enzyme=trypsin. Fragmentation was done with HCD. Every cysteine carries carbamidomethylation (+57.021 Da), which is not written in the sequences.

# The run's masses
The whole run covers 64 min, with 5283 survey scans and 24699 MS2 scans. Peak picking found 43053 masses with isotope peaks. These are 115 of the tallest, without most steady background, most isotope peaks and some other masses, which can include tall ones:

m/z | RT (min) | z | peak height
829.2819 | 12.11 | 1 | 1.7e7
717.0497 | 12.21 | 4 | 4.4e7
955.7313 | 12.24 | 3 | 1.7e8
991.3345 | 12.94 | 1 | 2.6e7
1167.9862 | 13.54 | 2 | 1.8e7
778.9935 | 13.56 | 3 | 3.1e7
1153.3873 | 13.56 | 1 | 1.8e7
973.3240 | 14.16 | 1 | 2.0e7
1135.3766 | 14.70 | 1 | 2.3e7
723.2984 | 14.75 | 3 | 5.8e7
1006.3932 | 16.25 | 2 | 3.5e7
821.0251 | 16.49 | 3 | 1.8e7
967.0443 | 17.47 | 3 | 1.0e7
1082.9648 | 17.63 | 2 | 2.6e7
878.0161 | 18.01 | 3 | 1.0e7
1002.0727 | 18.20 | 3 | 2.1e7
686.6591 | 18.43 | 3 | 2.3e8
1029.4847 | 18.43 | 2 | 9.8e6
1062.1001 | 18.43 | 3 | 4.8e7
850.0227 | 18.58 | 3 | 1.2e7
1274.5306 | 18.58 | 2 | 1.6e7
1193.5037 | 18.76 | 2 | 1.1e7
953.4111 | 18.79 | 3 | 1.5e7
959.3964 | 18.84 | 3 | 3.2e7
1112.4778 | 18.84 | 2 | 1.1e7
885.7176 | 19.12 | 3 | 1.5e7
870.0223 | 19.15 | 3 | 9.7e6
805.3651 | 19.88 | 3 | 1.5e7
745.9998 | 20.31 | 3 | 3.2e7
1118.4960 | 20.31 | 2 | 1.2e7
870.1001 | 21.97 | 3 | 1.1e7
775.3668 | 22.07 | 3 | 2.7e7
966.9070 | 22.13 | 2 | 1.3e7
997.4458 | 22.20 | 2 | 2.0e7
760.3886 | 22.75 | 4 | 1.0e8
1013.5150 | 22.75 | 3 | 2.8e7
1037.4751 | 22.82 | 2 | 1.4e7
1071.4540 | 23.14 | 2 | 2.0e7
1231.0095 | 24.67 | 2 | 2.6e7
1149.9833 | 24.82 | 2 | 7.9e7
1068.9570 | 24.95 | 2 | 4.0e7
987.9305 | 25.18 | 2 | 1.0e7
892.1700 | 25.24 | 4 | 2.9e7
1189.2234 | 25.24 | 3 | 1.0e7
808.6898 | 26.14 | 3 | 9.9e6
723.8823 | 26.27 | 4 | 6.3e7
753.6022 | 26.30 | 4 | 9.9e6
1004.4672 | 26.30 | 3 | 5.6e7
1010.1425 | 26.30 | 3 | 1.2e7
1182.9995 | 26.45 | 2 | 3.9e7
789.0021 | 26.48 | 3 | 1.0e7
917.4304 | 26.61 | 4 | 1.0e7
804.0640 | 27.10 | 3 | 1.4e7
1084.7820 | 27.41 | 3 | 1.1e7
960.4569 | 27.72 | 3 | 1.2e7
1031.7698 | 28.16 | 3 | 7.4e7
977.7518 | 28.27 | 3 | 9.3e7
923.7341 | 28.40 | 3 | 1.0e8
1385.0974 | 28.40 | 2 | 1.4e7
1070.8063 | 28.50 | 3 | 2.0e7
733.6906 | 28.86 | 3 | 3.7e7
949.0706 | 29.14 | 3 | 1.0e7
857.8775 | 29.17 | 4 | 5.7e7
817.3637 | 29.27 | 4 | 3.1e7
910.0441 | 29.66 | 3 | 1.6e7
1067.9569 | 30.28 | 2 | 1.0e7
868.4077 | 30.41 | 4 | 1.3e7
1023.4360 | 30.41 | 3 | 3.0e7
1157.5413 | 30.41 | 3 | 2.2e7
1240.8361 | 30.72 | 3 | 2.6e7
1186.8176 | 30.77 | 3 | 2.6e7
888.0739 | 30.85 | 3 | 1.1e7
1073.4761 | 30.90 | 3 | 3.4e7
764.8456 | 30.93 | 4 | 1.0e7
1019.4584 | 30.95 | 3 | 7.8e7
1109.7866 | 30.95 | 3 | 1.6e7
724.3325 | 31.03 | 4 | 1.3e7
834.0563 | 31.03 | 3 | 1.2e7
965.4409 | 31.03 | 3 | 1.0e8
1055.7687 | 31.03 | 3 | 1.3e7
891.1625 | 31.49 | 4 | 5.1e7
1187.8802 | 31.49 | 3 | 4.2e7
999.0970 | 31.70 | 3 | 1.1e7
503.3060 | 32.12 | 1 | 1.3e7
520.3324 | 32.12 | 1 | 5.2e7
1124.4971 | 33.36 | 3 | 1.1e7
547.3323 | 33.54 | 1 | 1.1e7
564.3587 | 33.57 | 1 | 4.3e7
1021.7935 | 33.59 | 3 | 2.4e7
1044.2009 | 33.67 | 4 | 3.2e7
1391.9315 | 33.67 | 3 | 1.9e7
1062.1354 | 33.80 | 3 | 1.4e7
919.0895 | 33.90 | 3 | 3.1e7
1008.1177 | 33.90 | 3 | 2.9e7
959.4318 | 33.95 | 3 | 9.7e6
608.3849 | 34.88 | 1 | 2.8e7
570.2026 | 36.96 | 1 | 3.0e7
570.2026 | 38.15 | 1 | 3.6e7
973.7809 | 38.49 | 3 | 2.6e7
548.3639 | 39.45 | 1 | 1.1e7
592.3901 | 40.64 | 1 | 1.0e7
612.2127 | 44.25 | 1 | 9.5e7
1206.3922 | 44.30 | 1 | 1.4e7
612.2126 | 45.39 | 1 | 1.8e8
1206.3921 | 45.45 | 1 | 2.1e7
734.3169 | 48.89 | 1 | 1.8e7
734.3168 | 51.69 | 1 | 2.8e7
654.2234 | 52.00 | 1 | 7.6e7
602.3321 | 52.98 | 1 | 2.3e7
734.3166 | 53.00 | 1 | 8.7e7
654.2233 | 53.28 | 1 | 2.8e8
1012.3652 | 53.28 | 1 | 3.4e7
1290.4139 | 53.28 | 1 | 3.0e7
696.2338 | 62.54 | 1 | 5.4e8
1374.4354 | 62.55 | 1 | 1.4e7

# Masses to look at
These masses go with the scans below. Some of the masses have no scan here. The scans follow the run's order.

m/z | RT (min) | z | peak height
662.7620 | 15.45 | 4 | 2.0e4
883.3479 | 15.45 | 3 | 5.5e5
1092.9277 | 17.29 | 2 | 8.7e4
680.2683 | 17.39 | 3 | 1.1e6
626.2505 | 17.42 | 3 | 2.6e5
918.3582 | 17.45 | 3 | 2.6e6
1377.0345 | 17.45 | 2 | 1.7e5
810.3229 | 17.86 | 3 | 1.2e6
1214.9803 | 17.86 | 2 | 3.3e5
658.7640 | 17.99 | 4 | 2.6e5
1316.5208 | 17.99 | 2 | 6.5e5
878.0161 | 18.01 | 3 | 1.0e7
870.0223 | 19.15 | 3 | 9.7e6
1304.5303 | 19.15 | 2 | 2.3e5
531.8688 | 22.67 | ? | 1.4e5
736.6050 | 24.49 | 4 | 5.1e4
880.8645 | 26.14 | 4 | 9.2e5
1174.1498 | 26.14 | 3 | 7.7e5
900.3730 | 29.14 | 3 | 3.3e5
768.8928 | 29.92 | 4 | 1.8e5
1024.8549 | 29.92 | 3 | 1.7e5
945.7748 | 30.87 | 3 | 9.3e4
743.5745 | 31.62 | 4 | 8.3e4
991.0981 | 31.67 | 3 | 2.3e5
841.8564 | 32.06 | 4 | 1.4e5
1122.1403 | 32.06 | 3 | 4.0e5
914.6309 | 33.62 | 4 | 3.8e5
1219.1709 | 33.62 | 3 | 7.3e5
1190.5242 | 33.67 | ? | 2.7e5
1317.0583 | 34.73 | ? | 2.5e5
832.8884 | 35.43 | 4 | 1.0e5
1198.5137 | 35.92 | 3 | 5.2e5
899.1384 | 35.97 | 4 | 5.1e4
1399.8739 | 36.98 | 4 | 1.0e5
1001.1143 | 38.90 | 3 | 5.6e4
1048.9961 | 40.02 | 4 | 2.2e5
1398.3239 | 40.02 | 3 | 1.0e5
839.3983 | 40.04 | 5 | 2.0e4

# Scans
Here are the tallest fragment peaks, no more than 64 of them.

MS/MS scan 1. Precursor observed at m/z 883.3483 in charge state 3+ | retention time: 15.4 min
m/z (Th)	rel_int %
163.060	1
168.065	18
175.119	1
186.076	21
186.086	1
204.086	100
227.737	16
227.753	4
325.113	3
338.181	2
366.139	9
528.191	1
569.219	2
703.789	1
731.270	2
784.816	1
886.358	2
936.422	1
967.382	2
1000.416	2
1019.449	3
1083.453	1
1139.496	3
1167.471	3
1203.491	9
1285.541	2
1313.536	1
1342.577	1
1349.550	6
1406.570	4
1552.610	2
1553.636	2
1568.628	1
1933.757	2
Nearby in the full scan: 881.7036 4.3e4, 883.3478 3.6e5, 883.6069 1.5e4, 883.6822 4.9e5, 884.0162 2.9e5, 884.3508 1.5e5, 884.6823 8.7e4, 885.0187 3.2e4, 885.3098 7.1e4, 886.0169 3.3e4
Proposed sequence: N[Glycan:HexNAc5Hex3Fuc1]ASNM[Oxidation]EYR, probability 90%
Ions assigned:
oxonium HexNAc 204.086
oxonium HexNAc-H2O 186.076
oxonium HexNAc-2H2O 168.065
Y1 1203.491
oxonium HexHexNAc 366.139
Y1+Fuc 1349.550
Y2 1406.570
y(7) 886.358
Y0 1000.416
Y2+Fuc 1552.610
y(2) 338.181
Y2 2+ 703.789
Y3 2+ 784.816
oxonium Hex2HexNAc 528.191
Y3 1568.628
y(1) 175.119
b(2) 186.086

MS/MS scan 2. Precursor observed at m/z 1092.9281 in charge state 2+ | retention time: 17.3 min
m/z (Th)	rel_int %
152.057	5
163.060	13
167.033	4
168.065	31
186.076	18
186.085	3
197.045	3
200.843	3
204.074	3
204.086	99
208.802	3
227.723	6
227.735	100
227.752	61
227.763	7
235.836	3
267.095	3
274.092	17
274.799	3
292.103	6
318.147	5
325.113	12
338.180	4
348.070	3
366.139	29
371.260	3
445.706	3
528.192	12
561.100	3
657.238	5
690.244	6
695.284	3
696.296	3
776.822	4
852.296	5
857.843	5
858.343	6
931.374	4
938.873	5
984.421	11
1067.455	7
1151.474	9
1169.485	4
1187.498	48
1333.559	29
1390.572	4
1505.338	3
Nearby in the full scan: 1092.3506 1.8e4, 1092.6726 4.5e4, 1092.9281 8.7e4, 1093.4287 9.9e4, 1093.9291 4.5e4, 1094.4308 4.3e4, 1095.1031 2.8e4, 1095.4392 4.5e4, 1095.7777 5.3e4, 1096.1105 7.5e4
Proposed sequence: NASNMEYR plus an N-glycan near 1200 Da; its composition is open, probability 90%
Ions assigned:
oxonium HexNAc 204.086
Y1 1187.498
oxonium HexNAc-2H2O 168.065
oxonium HexHexNAc 366.139
Y1+Fuc 1333.559
oxonium HexNAc-H2O 186.076
oxonium Hex2HexNAc 528.192
Y0 984.421
Y4 2+ iso1 858.343
Y4 2+ 857.843
Y5 2+ 938.873
Y2 1390.572
Y3 2+ 776.822
y(2) 338.180
y(5)-NH3 695.284
b(2) 186.085

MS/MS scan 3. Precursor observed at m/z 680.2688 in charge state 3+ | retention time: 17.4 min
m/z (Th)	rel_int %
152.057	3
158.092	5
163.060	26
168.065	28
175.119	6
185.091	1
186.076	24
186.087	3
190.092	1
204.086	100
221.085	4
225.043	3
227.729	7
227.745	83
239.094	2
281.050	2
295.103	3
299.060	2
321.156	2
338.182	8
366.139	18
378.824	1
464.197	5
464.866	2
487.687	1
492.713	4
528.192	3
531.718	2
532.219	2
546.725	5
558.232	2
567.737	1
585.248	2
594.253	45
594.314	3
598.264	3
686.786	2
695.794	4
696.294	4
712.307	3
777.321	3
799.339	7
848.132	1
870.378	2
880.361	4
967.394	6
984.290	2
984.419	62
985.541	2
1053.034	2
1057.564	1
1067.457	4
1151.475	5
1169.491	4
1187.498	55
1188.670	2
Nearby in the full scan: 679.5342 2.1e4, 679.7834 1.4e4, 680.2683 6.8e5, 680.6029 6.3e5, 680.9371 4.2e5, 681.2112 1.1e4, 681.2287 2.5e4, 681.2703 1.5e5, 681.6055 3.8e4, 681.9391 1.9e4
Proposed sequence: N[Glycan:HexNAc2Hex4]ASNMEYR, probability 90%
Ions assigned:
oxonium HexNAc 204.086
Y0 984.419
Y1 1187.498
Y1 2+ 594.253
oxonium HexNAc-2H2O 168.065
oxonium HexNAc-H2O 186.076
oxonium HexHexNAc 366.139
y(2) 338.182
y(6) 799.339
y(1) 175.119
Y2 3+ 464.197
a(2) 158.092
Y0 2+ 492.713
Y2 2+ iso1 696.294
Y2 2+ 695.794
b(2) 186.087
y(4) 598.264
y(5) 712.307
oxonium Hex2HexNAc 528.192
y(2)-NH3 321.156
y(7) 870.378

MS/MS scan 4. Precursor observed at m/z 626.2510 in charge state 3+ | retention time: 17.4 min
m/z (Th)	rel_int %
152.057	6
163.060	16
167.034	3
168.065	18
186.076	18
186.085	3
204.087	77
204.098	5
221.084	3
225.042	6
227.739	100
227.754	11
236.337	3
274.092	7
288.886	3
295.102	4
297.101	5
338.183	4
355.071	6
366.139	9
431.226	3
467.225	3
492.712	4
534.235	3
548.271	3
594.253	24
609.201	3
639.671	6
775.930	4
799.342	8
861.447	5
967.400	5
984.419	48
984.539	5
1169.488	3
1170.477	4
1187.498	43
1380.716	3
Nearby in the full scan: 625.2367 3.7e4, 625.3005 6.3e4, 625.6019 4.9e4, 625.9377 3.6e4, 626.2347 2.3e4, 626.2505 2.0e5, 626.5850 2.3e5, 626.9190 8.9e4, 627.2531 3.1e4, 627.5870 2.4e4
Proposed sequence: N[Glycan:HexNAc2Hex3]ASNMEYR, probability 90%
Ions assigned:
oxonium HexNAc 204.087
Y0 984.419
Y1 1187.498
Y1 2+ 594.253
oxonium HexNAc-H2O 186.076
oxonium HexNAc-2H2O 168.065
oxonium HexHexNAc 366.139
y(6) 799.342
Y0 2+ 492.712
y(2) 338.183
y(3) 467.225
b(2) 186.085

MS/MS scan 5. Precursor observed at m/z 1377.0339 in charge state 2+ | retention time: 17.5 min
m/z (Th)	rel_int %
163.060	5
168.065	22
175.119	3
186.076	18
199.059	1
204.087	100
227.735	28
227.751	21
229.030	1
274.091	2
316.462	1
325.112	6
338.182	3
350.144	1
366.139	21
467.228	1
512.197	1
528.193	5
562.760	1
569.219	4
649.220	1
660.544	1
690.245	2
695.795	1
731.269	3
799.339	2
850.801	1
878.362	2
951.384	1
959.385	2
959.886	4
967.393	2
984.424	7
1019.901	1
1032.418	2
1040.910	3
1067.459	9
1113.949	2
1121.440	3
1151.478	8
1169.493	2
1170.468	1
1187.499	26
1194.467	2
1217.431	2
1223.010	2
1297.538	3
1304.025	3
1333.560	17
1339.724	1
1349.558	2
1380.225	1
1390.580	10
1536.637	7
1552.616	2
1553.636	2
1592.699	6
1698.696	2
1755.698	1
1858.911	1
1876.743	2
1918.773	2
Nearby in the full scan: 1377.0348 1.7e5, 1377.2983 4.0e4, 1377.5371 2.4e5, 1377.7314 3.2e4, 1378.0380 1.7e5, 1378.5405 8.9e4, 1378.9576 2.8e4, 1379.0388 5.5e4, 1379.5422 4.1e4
Proposed sequence: N[Glycan:HexNAc4Hex5Fuc1]ASNMEYR, probability 90%
Ions assigned:
oxonium HexNAc 204.087
Y1 1187.499
oxonium HexNAc-2H2O 168.065
oxonium HexHexNAc 366.139
oxonium HexNAc-H2O 186.076
Y1+Fuc 1333.560
Y2 1390.580
Y0 984.424
Y2+Fuc 1536.637
oxonium Hex2HexNAc 528.193
y(2) 338.182
y(1) 175.119
y(6) 799.339
Y5 1876.743
Y3 1552.616
oxonium HexHexNAcFuc 512.197
y(3) 467.228
Y2 2+ 695.795

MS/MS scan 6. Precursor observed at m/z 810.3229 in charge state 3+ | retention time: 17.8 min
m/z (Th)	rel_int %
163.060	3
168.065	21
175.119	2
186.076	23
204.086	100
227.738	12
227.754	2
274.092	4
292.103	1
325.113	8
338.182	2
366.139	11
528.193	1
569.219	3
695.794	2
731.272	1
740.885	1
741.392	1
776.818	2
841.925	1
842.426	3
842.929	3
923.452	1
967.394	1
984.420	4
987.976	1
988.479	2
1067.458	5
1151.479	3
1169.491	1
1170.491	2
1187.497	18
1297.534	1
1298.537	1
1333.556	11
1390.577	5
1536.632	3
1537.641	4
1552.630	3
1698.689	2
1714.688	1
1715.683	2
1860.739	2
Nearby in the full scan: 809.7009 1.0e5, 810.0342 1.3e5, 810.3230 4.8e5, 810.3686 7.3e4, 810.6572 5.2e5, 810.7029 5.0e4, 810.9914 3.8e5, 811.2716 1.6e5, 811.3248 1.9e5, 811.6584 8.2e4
Proposed sequence: NASNMEYR, glycosylated (about 1445 Da of glycan, composition uncertain), probability 90%
Ions assigned:
oxonium HexNAc 204.086
oxonium HexNAc-H2O 186.076
oxonium HexNAc-2H2O 168.065
Y1 1187.497
Y1+Fuc 1333.556
oxonium HexHexNAc 366.139
Y2 1390.577
Y0 984.420
Y2+Fuc iso1 1537.641
Y2+Fuc 1536.632
Y3 1552.630
y(2) 338.182
y(1) 175.119
Y4 iso1 1715.683
Y2 2+ 695.794
Y3 2+ 776.818
Y4 1714.688
oxonium Hex2HexNAc 528.193

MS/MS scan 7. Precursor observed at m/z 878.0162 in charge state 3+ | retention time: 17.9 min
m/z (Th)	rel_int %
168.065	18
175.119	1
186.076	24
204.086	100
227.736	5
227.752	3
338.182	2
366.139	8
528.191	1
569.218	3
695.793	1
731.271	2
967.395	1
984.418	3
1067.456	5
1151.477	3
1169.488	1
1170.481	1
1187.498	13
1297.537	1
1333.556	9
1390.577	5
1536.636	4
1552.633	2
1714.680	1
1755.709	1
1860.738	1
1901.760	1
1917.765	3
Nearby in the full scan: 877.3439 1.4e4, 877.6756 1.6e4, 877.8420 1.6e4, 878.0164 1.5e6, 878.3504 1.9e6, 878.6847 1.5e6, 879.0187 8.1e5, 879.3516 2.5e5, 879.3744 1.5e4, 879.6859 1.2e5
Proposed sequence: N[Glycan:HexNAc5Hex3Fuc1]ASNMEYR, probability 90%
Ions assigned:
oxonium HexNAc 204.086
oxonium HexNAc-H2O 186.076
oxonium HexNAc-2H2O 168.065
Y1 1187.498
Y1+Fuc 1333.556
oxonium HexHexNAc 366.139
Y2 1390.577
Y2+Fuc 1536.636
Y0 984.418
y(2) 338.182
Y3 1552.633
y(1) 175.119
oxonium Hex2HexNAc 528.191
Y4 1714.680
Y2 2+ 695.793

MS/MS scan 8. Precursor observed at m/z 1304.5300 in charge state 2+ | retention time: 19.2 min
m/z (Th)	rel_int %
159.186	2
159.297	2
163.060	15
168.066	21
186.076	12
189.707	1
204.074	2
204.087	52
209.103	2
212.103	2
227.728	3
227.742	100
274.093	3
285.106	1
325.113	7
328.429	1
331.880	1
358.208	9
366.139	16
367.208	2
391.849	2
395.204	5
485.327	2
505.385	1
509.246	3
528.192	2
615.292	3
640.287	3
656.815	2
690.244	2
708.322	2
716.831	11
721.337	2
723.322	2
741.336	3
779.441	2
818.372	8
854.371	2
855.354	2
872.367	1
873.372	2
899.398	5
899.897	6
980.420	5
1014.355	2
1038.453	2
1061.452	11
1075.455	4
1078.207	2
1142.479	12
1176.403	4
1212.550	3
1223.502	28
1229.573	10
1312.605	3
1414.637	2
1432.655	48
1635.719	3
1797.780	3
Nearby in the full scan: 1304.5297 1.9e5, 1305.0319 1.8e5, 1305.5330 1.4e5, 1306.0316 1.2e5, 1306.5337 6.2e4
Proposed sequence: SVAHN[Glycan:HexNAc2Hex6]MTMPNK, probability 90%
Ions assigned:
oxonium HexNAc 204.087
Y1 1432.655
oxonium HexNAc-2H2O 168.066
oxonium HexHexNAc 366.139
oxonium HexNAc-H2O 186.076
Y1 2+ 716.831
Y5 2+ 1061.452
Y0 1229.573
y(3) 358.208
Y2 2+ 818.372
Y3 2+ iso1 899.897
Y4 2+ 980.420
b(4) 395.204
Y3 2+ 899.398
b(5) 509.246
Y3 1797.780
b(7) 741.336
Y0 2+ 615.292
b(6) 640.287
a(4) 367.208
y(6) 721.337
b(7)-H2O 723.322
internal-PN 212.103
b(8)-NH3 855.354
b(8)-H2O 854.371
oxonium Hex2HexNAc 528.192
internal-AH 209.103
b(8) 872.367

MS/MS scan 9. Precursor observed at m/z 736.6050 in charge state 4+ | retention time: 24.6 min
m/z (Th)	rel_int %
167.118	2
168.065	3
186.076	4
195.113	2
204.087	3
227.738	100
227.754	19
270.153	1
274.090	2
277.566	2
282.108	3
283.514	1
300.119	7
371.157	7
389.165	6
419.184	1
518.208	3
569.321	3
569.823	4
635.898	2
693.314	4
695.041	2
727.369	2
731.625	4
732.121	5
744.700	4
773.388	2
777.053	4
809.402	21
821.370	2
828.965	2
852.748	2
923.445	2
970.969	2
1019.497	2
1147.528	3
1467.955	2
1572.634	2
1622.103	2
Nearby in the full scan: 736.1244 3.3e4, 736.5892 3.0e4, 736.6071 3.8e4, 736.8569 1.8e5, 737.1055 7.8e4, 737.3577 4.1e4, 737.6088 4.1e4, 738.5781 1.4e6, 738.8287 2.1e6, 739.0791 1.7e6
Proposed sequence: [Acetyl]-SSTAEPPPPPPPESAPSKPSAAGAGGSSSGNK, probability 90%
Ions assigned:
y(19) 2+ 809.402
b(4)-H2O 371.157
b(3)-H2O 300.119
b(4) 389.165
y(25) 3+ 744.700
y(26) 3+ 777.053
y(8) 693.314
y(14) 1147.528
b(5) 518.208
y(10) 821.370
y(23) 2+ 1019.497
y(22) 2+ 970.969

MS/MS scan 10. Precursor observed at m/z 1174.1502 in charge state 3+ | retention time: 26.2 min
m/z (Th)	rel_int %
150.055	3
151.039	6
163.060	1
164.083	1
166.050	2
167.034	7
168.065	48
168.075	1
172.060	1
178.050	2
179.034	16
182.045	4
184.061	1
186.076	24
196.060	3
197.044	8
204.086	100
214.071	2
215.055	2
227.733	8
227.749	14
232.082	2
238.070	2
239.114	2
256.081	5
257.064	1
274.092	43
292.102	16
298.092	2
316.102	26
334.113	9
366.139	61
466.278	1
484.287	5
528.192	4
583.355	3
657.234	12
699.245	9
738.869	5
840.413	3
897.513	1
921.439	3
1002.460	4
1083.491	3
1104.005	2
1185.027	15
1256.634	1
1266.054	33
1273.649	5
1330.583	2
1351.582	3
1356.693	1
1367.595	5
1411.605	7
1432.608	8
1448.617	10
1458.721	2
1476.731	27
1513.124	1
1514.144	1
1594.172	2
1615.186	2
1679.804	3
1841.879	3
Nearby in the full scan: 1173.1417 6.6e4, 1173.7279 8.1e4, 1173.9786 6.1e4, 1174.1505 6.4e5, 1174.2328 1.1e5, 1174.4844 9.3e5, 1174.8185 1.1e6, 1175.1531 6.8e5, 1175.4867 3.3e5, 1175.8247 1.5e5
Proposed sequence: FN[Glycan:HexNAc5Hex4NeuAc2]DTNVVHTVK as its M+1 isotope, probability 90%
Ions assigned:
oxonium HexNAc 204.086
oxonium HexHexNAc 366.139
oxonium HexNAc-2H2O 168.065
oxonium NeuAc-H2O 274.092
Y1 1476.731
oxonium HexNAc-H2O 186.076
oxonium NeuAc 292.102
oxonium HexHexNAcNeuAc 657.234
Y0 1273.649
Y1 2+ 738.869
y(4) 484.287
oxonium Hex2HexNAc 528.192
Y4 2+ 1002.460
Y2 2+ 840.413
Y2 1679.804
Y3 1841.879
Y5 2+ 1083.491
Y3 2+ 921.439
y(5) 583.355
internal-HT 239.114
y(8) 897.513
y(4)-H2O 466.278

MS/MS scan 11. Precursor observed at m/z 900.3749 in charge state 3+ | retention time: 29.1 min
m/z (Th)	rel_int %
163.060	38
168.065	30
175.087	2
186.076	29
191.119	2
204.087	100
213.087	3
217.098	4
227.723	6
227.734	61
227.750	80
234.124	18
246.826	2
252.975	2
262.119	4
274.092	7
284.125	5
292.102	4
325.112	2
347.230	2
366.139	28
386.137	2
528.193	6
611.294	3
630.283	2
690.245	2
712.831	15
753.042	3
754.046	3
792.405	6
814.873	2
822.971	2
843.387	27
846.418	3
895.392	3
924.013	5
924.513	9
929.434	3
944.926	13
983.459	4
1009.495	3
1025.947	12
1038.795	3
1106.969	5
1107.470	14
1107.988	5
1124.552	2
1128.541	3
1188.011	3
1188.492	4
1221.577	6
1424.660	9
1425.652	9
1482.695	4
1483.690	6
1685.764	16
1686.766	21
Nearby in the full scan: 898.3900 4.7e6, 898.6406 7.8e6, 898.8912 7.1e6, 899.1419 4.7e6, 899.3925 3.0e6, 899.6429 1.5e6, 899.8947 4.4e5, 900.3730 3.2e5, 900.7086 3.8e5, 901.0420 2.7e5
Proposed sequence: NFPDAFENNSVTK carrying about 1216 Da of N-glycan of unsettled composition, probability 90%
Ions assigned:
oxonium HexNAc 204.087
oxonium HexNAc-2H2O 168.065
oxonium HexNAc-H2O 186.076
oxonium HexHexNAc 366.139
Y1 2+ 843.387
Y1 iso1 1686.766
a(2) 234.124
Y1 1685.764
Y2 2+ 944.926
Y3 2+ 1025.947
y(11) 1221.577
oxonium Hex2HexNAc 528.193
Y0 iso1 1483.690
internal-PDA 284.125
Y4 2+ 1106.969
b(2) 262.119
Y0 1482.695
y(11) 2+ 611.294
y(9) 1009.495
internal-PD 213.087
Y5 2+ 1188.011
y(3) 347.230
Y2 3+ 630.283

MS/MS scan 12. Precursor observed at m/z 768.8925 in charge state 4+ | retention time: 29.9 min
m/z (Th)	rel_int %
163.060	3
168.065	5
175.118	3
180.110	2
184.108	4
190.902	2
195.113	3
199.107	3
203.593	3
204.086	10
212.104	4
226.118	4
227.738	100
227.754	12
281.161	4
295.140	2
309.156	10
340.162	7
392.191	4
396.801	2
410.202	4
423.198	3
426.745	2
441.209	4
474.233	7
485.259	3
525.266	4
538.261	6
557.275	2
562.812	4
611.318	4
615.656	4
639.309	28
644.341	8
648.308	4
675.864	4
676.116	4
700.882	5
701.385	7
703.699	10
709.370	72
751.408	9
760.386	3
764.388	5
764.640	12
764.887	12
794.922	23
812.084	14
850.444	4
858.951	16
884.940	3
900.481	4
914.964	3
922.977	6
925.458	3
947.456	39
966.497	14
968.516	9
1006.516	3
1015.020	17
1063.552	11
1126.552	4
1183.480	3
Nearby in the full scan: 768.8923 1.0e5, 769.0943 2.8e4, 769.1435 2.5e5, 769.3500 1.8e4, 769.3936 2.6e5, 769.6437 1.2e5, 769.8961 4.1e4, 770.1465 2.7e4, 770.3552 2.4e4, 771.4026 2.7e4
Proposed sequence: TPTPQNPPNPPSQQSTLYRPPSSLAPGSR, probability 99%
Ions assigned:
y(20) 3+ 709.370
b(9) 947.456
b(6) 639.309
y(15) 2+ 794.922
y(19) 2+ 1015.020
y(16) 2+ 858.951
y(18) 2+ 966.497
y(23) 3+ 812.084
precursor-NH3 4+ iso1 764.887
precursor-NH3 4+ 764.640
y(20) 2+ 1063.552
internal-NPP 309.156
y(10) 968.516
y(14) 2+ 751.408
y(12) 2+ 644.341
y(13) 2+ iso1 701.385
internal-PQN 340.162
y(17) 2+ 922.977
internal-PTPQN 538.261
y(13) 2+ 700.882
precursor-H2O 4+ 764.388
y(16)-NH3 2+ 850.444
internal-PQ 226.118
internal-TPQN 441.209
internal-PPSQ 410.202
internal-NP 212.104
y(17) 3+ 615.656
b(5) 525.266
internal-NP-CO 184.108
y(11) 2+ 562.812
internal-PQNPPN 648.308
y(19)-NH3 2+ 1006.516
internal-NPPN 423.198
b(2) 199.107
internal-PP 195.113
y(1) 175.118

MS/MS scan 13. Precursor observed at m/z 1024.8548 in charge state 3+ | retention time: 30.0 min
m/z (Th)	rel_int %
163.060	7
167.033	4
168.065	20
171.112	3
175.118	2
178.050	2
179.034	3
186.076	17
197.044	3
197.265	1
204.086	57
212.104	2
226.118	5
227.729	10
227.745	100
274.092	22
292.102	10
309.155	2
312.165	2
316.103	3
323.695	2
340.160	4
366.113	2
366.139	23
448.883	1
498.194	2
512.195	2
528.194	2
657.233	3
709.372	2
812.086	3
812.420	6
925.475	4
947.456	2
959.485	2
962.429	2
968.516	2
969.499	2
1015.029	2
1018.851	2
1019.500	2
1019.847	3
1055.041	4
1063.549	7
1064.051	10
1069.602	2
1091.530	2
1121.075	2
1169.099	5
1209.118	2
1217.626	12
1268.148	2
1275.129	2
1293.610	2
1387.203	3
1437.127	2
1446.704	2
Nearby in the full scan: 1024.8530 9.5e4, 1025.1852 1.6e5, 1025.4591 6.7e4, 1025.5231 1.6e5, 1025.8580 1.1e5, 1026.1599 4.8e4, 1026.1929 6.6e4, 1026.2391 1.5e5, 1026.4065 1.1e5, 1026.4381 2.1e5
The same neutral mass as scan 12, in a different charge state and at about the same time. The peaks in common include that scan's b(9), y(1), y(10), y(19) 2+ and y(20) 2+.
Proposed sequence: TPTPQNPPNPPSQQSTLYRPPSSLAPGSR, probability 90%
Ions assigned:
y(23) 2+ 1217.626
y(20) 2+ iso1 1064.051
y(20) 2+ 1063.549
y(22) 2+ 1169.099
y(20)-NH3 2+ 1055.041
y(26) 2+ 1387.203
a(2) 171.112
precursor-H2O 3+ 1018.851
y(10) 968.516
y(19) 2+ 1015.029
y(23)-NH3 2+ 1209.118
y(1) 175.118
b(9) 947.456

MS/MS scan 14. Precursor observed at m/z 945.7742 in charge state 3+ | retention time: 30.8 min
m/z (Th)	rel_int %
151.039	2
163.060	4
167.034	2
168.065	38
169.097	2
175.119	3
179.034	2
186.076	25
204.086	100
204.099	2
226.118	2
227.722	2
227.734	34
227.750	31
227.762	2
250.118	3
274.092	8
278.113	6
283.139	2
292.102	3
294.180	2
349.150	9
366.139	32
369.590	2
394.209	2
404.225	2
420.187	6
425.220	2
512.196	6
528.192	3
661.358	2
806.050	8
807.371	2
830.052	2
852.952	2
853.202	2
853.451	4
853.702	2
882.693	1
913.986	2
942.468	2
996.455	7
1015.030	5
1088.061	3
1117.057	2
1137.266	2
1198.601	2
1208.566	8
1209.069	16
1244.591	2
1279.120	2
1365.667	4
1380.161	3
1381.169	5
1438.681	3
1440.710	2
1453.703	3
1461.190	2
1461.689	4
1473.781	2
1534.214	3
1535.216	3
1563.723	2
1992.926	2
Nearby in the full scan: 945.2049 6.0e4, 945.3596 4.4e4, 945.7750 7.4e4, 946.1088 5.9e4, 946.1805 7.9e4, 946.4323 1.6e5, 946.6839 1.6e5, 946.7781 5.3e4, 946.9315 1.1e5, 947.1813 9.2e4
Proposed sequence: NYAAPPVMPPAQCPPSTSWQQSHQR, probability 90%
Ions assigned:
y(21) 2+ iso1 1209.069
b(3) 349.150
y(21) 2+ 1208.566
y(17) 2+ 996.455
b(2) 278.113
b(4) 420.187
a(2) 250.118
y(12) 1438.681
y(1) 175.119

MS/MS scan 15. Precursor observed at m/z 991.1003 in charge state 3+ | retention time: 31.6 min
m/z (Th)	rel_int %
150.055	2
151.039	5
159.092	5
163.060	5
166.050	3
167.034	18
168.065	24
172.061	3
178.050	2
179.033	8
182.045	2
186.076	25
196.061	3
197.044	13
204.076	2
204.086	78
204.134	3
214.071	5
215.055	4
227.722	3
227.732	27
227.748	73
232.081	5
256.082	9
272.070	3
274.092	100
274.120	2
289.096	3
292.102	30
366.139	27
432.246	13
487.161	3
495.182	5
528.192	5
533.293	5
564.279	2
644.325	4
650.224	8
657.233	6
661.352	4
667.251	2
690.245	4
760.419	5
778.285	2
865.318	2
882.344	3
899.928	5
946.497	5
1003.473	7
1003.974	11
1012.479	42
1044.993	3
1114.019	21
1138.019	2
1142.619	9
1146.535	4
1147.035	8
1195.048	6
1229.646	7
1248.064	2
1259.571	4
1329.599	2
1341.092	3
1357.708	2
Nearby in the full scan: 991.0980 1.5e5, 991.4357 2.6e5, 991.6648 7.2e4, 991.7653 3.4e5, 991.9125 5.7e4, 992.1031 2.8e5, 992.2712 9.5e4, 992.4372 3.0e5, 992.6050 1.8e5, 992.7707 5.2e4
Proposed sequence: QCTNYQSPVWVQTPSTK plus O-linked sugar of composition HexNAc1Hex1NeuAc2 (+947.323 Da), site not determined, probability 90%
Ions assigned:
oxonium NeuAc-H2O 274.092
oxonium HexNAc 204.086
Y0 2+ 1012.479
oxonium NeuAc 292.102
oxonium HexHexNAc 366.139
oxonium HexNAc-H2O 186.076
oxonium HexNAc-2H2O 168.065
Y1 2+ 1114.019
y(4) 432.246
y(10) 1142.619
b(5)-NH3 650.224
y(11) 1229.646
oxonium HexHexNAcNeuAc 657.233
y(5) 533.293
y(7) 760.419
y(3)-H2O 2+ 159.092
y(8) 946.497
y(6)-NH3 644.325
y(6) 661.352
b(7) 882.344
b(2) 289.096
b(4)-NH3 487.161
b(2)-NH3 272.070
y(12) 1357.708
b(7)-NH3 865.318
b(6)-NH3 778.285
b(5) 667.251

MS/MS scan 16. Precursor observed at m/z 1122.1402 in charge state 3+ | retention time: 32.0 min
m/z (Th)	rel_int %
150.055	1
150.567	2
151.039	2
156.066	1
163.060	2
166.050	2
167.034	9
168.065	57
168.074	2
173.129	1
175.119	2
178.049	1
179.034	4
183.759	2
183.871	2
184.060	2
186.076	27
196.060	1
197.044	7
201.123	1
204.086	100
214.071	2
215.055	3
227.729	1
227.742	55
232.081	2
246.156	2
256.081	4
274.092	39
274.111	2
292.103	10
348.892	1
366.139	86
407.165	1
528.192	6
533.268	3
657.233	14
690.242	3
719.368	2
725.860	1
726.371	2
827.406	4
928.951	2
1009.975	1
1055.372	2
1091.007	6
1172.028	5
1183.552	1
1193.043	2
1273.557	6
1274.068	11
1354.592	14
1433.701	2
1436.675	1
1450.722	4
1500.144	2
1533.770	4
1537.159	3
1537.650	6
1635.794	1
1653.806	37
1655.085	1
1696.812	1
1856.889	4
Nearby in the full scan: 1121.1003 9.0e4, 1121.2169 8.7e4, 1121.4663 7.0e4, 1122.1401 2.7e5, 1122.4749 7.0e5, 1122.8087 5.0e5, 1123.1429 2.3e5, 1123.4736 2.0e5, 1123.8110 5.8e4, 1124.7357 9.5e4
Proposed sequence: SLGNVN[Glycan:HexNAc4Hex5NeuAc1]FSVSAEAR, probability 90%
Ions assigned:
oxonium HexNAc 204.086
oxonium HexHexNAc 366.139
oxonium HexNAc-2H2O 168.065
oxonium NeuAc-H2O 274.092
Y1 1653.806
oxonium HexNAc-H2O 186.076
oxonium HexHexNAcNeuAc 657.233
oxonium NeuAc 292.103
oxonium Hex2HexNAc 528.192
Y4 2+ 1091.007
Y5 2+ 1172.028
Y0 1450.722
Y1 2+ 827.406
Y2 1856.889
y(5) 533.268
y(1) 175.119
y(2) 246.156
Y2 2+ 928.951
y(7) 719.368
Y3 2+ 1009.975
a(2) 173.129
b(2) 201.123

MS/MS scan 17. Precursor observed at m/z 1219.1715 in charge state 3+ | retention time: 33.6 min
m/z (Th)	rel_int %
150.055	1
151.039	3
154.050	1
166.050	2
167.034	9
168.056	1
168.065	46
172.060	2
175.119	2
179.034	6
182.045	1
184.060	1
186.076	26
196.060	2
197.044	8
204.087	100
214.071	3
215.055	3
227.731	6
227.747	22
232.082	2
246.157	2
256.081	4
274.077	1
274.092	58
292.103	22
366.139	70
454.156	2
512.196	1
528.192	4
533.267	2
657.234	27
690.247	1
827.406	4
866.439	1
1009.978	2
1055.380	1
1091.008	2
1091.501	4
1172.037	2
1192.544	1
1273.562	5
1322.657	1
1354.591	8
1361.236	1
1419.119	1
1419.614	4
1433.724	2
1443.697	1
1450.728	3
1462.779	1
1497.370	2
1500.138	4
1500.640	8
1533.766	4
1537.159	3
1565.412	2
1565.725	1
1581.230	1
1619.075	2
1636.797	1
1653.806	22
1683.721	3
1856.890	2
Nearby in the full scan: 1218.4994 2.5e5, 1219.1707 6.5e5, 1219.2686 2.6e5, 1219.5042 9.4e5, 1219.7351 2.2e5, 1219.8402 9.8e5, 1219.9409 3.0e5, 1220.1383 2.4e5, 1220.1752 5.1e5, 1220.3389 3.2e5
Proposed sequence: SLGNVNFSVSAEAR carrying about 2205 Da of N-glycan of unsettled composition, probability 90%
Ions assigned:
oxonium HexNAc 204.087
oxonium HexHexNAc 366.139
oxonium NeuAc-H2O 274.092
oxonium HexNAc-2H2O 168.065
oxonium HexHexNAcNeuAc 657.234
oxonium HexNAc-H2O 186.076
Y1 1653.806
oxonium NeuAc 292.103
oxonium Hex2HexNAc 528.192
Y1 2+ 827.406
Y4 2+ iso1 1091.501
Y0 1450.728
y(5) 533.267
Y2 1856.890
Y5 2+ 1172.037
y(2) 246.157
y(1) 175.119
Y3 2+ 1009.978
Y4 2+ 1091.008
y(8) 866.439

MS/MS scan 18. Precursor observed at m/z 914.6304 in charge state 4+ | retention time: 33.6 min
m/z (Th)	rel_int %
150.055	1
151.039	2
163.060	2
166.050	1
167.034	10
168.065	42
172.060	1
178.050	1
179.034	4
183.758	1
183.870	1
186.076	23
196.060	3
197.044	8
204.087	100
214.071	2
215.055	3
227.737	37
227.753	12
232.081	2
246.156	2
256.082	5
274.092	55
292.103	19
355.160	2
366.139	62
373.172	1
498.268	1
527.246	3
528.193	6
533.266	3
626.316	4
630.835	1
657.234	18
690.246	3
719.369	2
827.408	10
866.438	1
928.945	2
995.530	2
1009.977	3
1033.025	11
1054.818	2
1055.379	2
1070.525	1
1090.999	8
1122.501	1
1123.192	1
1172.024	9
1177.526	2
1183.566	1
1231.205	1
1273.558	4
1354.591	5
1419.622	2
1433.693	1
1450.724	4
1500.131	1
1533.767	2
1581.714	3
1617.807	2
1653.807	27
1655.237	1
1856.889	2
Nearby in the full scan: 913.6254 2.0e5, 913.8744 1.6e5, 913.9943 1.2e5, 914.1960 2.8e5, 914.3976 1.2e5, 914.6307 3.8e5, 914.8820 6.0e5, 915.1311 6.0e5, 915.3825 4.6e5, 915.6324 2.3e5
Proposed sequence: SLGNVN[Glycan:HexNAc4Hex5NeuAc2]FSVSAEAR, probability 90%
Ions assigned:
oxonium HexNAc 204.087
oxonium HexHexNAc 366.139
oxonium NeuAc-H2O 274.092
oxonium HexNAc-2H2O 168.065
Y1 1653.807
oxonium HexNAc-H2O 186.076
oxonium NeuAc 292.103
oxonium HexHexNAcNeuAc 657.234
Y1 2+ 827.408
Y5 2+ 1172.024
Y4 2+ 1090.999
oxonium Hex2HexNAc 528.193
Y0 1450.724
Y3 2+ 1009.977
y(5) 533.266
Y2 2+ 928.945
Y2 1856.889
y(7) 719.369
y(2) 246.156
b(4)-NH3 355.160
y(8) 866.438

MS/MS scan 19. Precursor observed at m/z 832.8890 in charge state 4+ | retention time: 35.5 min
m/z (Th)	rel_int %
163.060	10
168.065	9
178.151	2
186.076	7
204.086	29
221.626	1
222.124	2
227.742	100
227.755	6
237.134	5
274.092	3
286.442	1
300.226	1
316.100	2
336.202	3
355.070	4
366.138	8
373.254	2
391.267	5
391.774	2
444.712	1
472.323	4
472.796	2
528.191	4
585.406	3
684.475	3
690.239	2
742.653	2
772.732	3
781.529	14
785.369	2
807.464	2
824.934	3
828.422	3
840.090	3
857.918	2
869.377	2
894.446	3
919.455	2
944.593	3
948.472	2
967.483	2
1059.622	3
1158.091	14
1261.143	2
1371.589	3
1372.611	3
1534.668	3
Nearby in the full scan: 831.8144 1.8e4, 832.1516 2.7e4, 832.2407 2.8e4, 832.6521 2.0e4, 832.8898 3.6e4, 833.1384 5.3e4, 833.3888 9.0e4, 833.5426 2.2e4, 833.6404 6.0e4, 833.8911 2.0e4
Proposed sequence: VHVN[Glycan:HexNAc2Hex5]SSSDNLDYPVLVVVR, probability 90%
Ions assigned:
oxonium HexNAc 204.086
Y1 2+ 1158.091
y(7) 781.529
oxonium HexNAc-2H2O 168.065
oxonium HexHexNAc 366.138
oxonium HexNAc-H2O 186.076
b(2) 237.134
y(7) 2+ 391.267
oxonium Hex2HexNAc 528.191
y(4) 472.323
y(8) 944.593
y(5) 585.406
Y2 3+ 840.090
y(9) 1059.622
y(6) 684.475
b(3) 336.202
y(8) 2+ 472.796
y(3) 373.254

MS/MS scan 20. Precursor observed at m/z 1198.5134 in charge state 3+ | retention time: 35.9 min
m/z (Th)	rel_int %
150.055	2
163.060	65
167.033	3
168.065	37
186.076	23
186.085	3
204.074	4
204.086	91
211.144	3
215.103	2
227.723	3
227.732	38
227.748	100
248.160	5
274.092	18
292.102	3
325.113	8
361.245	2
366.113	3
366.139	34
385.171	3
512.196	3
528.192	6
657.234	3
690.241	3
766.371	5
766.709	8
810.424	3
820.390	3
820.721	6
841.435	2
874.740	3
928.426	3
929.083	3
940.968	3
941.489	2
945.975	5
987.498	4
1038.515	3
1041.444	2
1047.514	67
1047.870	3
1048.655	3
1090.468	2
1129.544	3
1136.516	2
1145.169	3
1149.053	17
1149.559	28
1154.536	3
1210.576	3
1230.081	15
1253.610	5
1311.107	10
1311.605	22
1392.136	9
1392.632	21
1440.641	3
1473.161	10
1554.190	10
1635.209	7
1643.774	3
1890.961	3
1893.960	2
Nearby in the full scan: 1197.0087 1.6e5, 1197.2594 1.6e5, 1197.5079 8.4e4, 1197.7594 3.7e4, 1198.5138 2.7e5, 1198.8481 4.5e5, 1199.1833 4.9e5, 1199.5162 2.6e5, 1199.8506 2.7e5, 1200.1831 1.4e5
Proposed sequence: VDCTPLMHSLVYNLTK carrying about 1703 Da of N-glycan of unsettled composition, probability 90%
Ions assigned:
oxonium HexNAc 204.086
Y1 2+ 1047.514
oxonium HexNAc-2H2O 168.065
oxonium HexHexNAc 366.139
Y2 2+ iso1 1149.559
oxonium HexNAc-H2O 186.076
Y4 2+ iso1 1311.605
Y5 2+ iso1 1392.632
Y2 2+ 1149.053
Y3 2+ 1230.081
Y4 2+ 1311.107
Y5 2+ 1392.136
Y2 3+ iso1 766.709
oxonium Hex2HexNAc 528.192
Y3 3+ iso1 820.721
Y2 3+ 766.371
y(2) 248.160
Y0 2+ 945.975
b(11) 1253.610
Y0 1890.961
Y3 3+ 820.390
internal-PL 211.144
b(14) 1643.774
b(10) 1154.536
Y5 3+ 928.426
b(9) 1041.444
b(10)-H2O 1136.516
b(2) 215.103
y(3) 361.245

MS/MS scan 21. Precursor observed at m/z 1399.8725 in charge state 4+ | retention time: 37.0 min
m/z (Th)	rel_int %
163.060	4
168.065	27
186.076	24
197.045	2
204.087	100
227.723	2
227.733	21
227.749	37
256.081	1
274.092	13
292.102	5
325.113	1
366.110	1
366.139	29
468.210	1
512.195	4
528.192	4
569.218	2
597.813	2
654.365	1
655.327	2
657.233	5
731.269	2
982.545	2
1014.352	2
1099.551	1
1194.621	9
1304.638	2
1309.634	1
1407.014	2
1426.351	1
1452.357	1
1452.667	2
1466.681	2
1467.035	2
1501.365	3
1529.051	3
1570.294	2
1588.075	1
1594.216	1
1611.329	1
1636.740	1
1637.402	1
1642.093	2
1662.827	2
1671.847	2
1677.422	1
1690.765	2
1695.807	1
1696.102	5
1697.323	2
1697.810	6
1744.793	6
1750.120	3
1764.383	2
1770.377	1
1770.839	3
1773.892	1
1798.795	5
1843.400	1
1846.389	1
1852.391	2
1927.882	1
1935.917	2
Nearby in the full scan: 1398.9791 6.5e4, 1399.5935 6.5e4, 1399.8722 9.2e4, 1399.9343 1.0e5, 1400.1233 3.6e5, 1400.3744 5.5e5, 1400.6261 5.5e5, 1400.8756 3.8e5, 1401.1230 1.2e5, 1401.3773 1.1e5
Proposed sequence: no peptide assigned

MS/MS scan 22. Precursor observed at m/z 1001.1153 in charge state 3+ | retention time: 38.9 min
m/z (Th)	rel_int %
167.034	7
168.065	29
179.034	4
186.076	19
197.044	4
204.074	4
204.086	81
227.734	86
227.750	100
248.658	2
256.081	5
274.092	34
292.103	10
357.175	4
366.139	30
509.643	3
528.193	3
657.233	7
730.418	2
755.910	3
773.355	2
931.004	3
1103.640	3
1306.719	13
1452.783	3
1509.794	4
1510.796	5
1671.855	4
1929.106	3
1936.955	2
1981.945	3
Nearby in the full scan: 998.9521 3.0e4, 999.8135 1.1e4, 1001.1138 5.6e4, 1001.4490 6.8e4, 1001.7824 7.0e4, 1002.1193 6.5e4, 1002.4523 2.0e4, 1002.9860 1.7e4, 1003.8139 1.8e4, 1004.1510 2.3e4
Proposed sequence: ELNILFLN[Glycan:HexNAc4Hex4Fuc1NeuAc1]K, probability 90%
Ions assigned:
oxonium HexNAc 204.086
oxonium NeuAc-H2O 274.092
oxonium HexHexNAc 366.139
oxonium HexNAc-2H2O 168.065
oxonium HexNAc-H2O 186.076
Y1 1306.719
oxonium NeuAc 292.103
oxonium HexHexNAcNeuAc 657.233
Y2 iso1 1510.796
Y2 1509.794
Y3 1671.855
b(3) 357.175
Y1+Fuc 1452.783
oxonium Hex2HexNAc 528.193
Y0 1103.640
b(6) 730.418

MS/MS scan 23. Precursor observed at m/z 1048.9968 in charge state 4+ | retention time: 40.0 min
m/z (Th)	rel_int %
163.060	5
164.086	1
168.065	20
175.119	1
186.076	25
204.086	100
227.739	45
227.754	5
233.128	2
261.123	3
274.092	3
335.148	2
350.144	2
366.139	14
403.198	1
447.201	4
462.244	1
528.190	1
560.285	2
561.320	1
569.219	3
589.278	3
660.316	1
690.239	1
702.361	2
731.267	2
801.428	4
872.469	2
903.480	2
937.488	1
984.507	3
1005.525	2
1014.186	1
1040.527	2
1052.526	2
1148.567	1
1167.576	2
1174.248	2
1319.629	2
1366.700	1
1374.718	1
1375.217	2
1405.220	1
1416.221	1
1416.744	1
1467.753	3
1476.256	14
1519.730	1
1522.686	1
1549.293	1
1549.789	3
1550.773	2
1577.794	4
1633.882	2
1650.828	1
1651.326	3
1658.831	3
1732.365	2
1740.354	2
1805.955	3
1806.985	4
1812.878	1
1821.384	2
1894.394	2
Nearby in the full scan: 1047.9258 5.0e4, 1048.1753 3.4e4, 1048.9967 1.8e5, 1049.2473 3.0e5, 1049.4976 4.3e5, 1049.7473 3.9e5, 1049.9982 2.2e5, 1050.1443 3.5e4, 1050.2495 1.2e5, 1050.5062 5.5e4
Proposed sequence: AAPYWIVAPHNLVLSPGEN[Glycan:HexNAc4Hex3Fuc1]GTLICR, probability 90%
Ions assigned:
oxonium HexNAc 204.086
oxonium HexNAc-H2O 186.076
oxonium HexNAc-2H2O 168.065
oxonium HexHexNAc 366.139
Y1 2+ 1476.256
Y2 2+ 1577.794
b(7) 801.428
internal-PYW 447.201
Y3 2+ 1658.831
Y1+Fuc 2+ iso1 1549.789
Y2+Fuc 2+ iso1 1651.326
b(5) 589.278
internal-PY 261.123
Y1 3+ 984.507
internal-PYWI 560.285
b(8) 872.469
internal-PY-CO 233.128
Y0 2+ iso1 1375.217
y(2) 335.148
b(6) 702.361
oxonium Hex2HexNAc 528.190
y(4) 561.320
b(4) 403.198
Y1+Fuc 2+ 1549.293
Y2+Fuc 2+ 1650.828
Y0 2+ 1374.718
y(1) 175.119
internal-PHNL 462.244

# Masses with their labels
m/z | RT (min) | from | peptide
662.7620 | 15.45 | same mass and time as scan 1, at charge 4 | N[Glycan:HexNAc5Hex3Fuc1]ASNM[Oxidation]EYR
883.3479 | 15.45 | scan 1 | N[Glycan:HexNAc5Hex3Fuc1]ASNM[Oxidation]EYR
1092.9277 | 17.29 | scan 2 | NASNMEYR with an N-glycan of about 1200 Da, composition not settled
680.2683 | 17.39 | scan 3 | N[Glycan:HexNAc2Hex4]ASNMEYR
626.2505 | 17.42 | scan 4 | N[Glycan:HexNAc2Hex3]ASNMEYR
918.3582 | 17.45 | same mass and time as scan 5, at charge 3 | N[Glycan:HexNAc4Hex5Fuc1]ASNMEYR
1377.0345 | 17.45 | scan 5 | N[Glycan:HexNAc4Hex5Fuc1]ASNMEYR
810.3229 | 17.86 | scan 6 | NASNMEYR, glycosylated (about 1445 Da of glycan, composition uncertain)
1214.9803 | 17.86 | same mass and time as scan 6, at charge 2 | NASNMEYR, glycosylated (about 1445 Da of glycan, composition uncertain)
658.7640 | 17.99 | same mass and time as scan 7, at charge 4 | N[Glycan:HexNAc5Hex3Fuc1]ASNMEYR
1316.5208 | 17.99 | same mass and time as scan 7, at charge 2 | N[Glycan:HexNAc5Hex3Fuc1]ASNMEYR
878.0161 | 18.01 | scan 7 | N[Glycan:HexNAc5Hex3Fuc1]ASNMEYR
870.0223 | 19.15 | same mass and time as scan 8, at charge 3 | SVAHN[Glycan:HexNAc2Hex6]MTMPNK
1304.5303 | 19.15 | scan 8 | SVAHN[Glycan:HexNAc2Hex6]MTMPNK
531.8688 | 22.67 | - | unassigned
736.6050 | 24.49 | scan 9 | [Acetyl]-SSTAEPPPPPPPESAPSKPSAAGAGGSSSGNK
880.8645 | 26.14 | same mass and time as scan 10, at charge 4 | FN[Glycan:HexNAc5Hex4NeuAc2]DTNVVHTVK as its M+1 isotope
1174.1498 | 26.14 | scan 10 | FN[Glycan:HexNAc5Hex4NeuAc2]DTNVVHTVK as its M+1 isotope
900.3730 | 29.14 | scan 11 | NFPDAFENNSVTK, glycosylated (about 1216 Da of glycan, composition uncertain)
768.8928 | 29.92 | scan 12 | TPTPQNPPNPPSQQSTLYRPPSSLAPGSR
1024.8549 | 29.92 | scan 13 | TPTPQNPPNPPSQQSTLYRPPSSLAPGSR
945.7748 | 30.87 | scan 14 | NYAAPPVMPPAQCPPSTSWQQSHQR
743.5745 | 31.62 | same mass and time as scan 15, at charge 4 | QCTNYQSPVWVQTPSTK, carrying O-linked sugar of composition HexNAc1Hex1NeuAc2 (+947.323 Da) at an undetermined site
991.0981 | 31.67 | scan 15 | QCTNYQSPVWVQTPSTK + O-linked sugar of composition HexNAc1Hex1NeuAc2 (+947.323 Da) (site open)
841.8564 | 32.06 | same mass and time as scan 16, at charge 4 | SLGNVN[Glycan:HexNAc4Hex5NeuAc1]FSVSAEAR
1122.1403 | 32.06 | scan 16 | SLGNVN[Glycan:HexNAc4Hex5NeuAc1]FSVSAEAR
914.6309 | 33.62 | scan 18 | SLGNVN[Glycan:HexNAc4Hex5NeuAc2]FSVSAEAR
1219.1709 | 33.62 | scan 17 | SLGNVNFSVSAEAR plus an N-glycan near 2205 Da; its composition is open
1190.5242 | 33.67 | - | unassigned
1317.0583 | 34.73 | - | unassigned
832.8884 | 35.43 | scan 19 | VHVN[Glycan:HexNAc2Hex5]SSSDNLDYPVLVVVR
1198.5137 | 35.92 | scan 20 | VDCTPLMHSLVYNLTK, glycosylated (about 1703 Da of glycan, composition uncertain)
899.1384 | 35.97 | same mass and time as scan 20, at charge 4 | VDCTPLMHSLVYNLTK, glycosylated (about 1703 Da of glycan, composition uncertain)
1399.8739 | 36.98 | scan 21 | unassigned
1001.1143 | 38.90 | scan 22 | ELNILFLN[Glycan:HexNAc4Hex4Fuc1NeuAc1]K
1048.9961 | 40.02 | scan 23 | AAPYWIVAPHNLVLSPGEN[Glycan:HexNAc4Hex3Fuc1]GTLICR
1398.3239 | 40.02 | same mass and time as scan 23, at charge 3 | AAPYWIVAPHNLVLSPGEN[Glycan:HexNAc4Hex3Fuc1]GTLICR
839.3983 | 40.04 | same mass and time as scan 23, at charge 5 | AAPYWIVAPHNLVLSPGEN[Glycan:HexNAc4Hex3Fuc1]GTLICR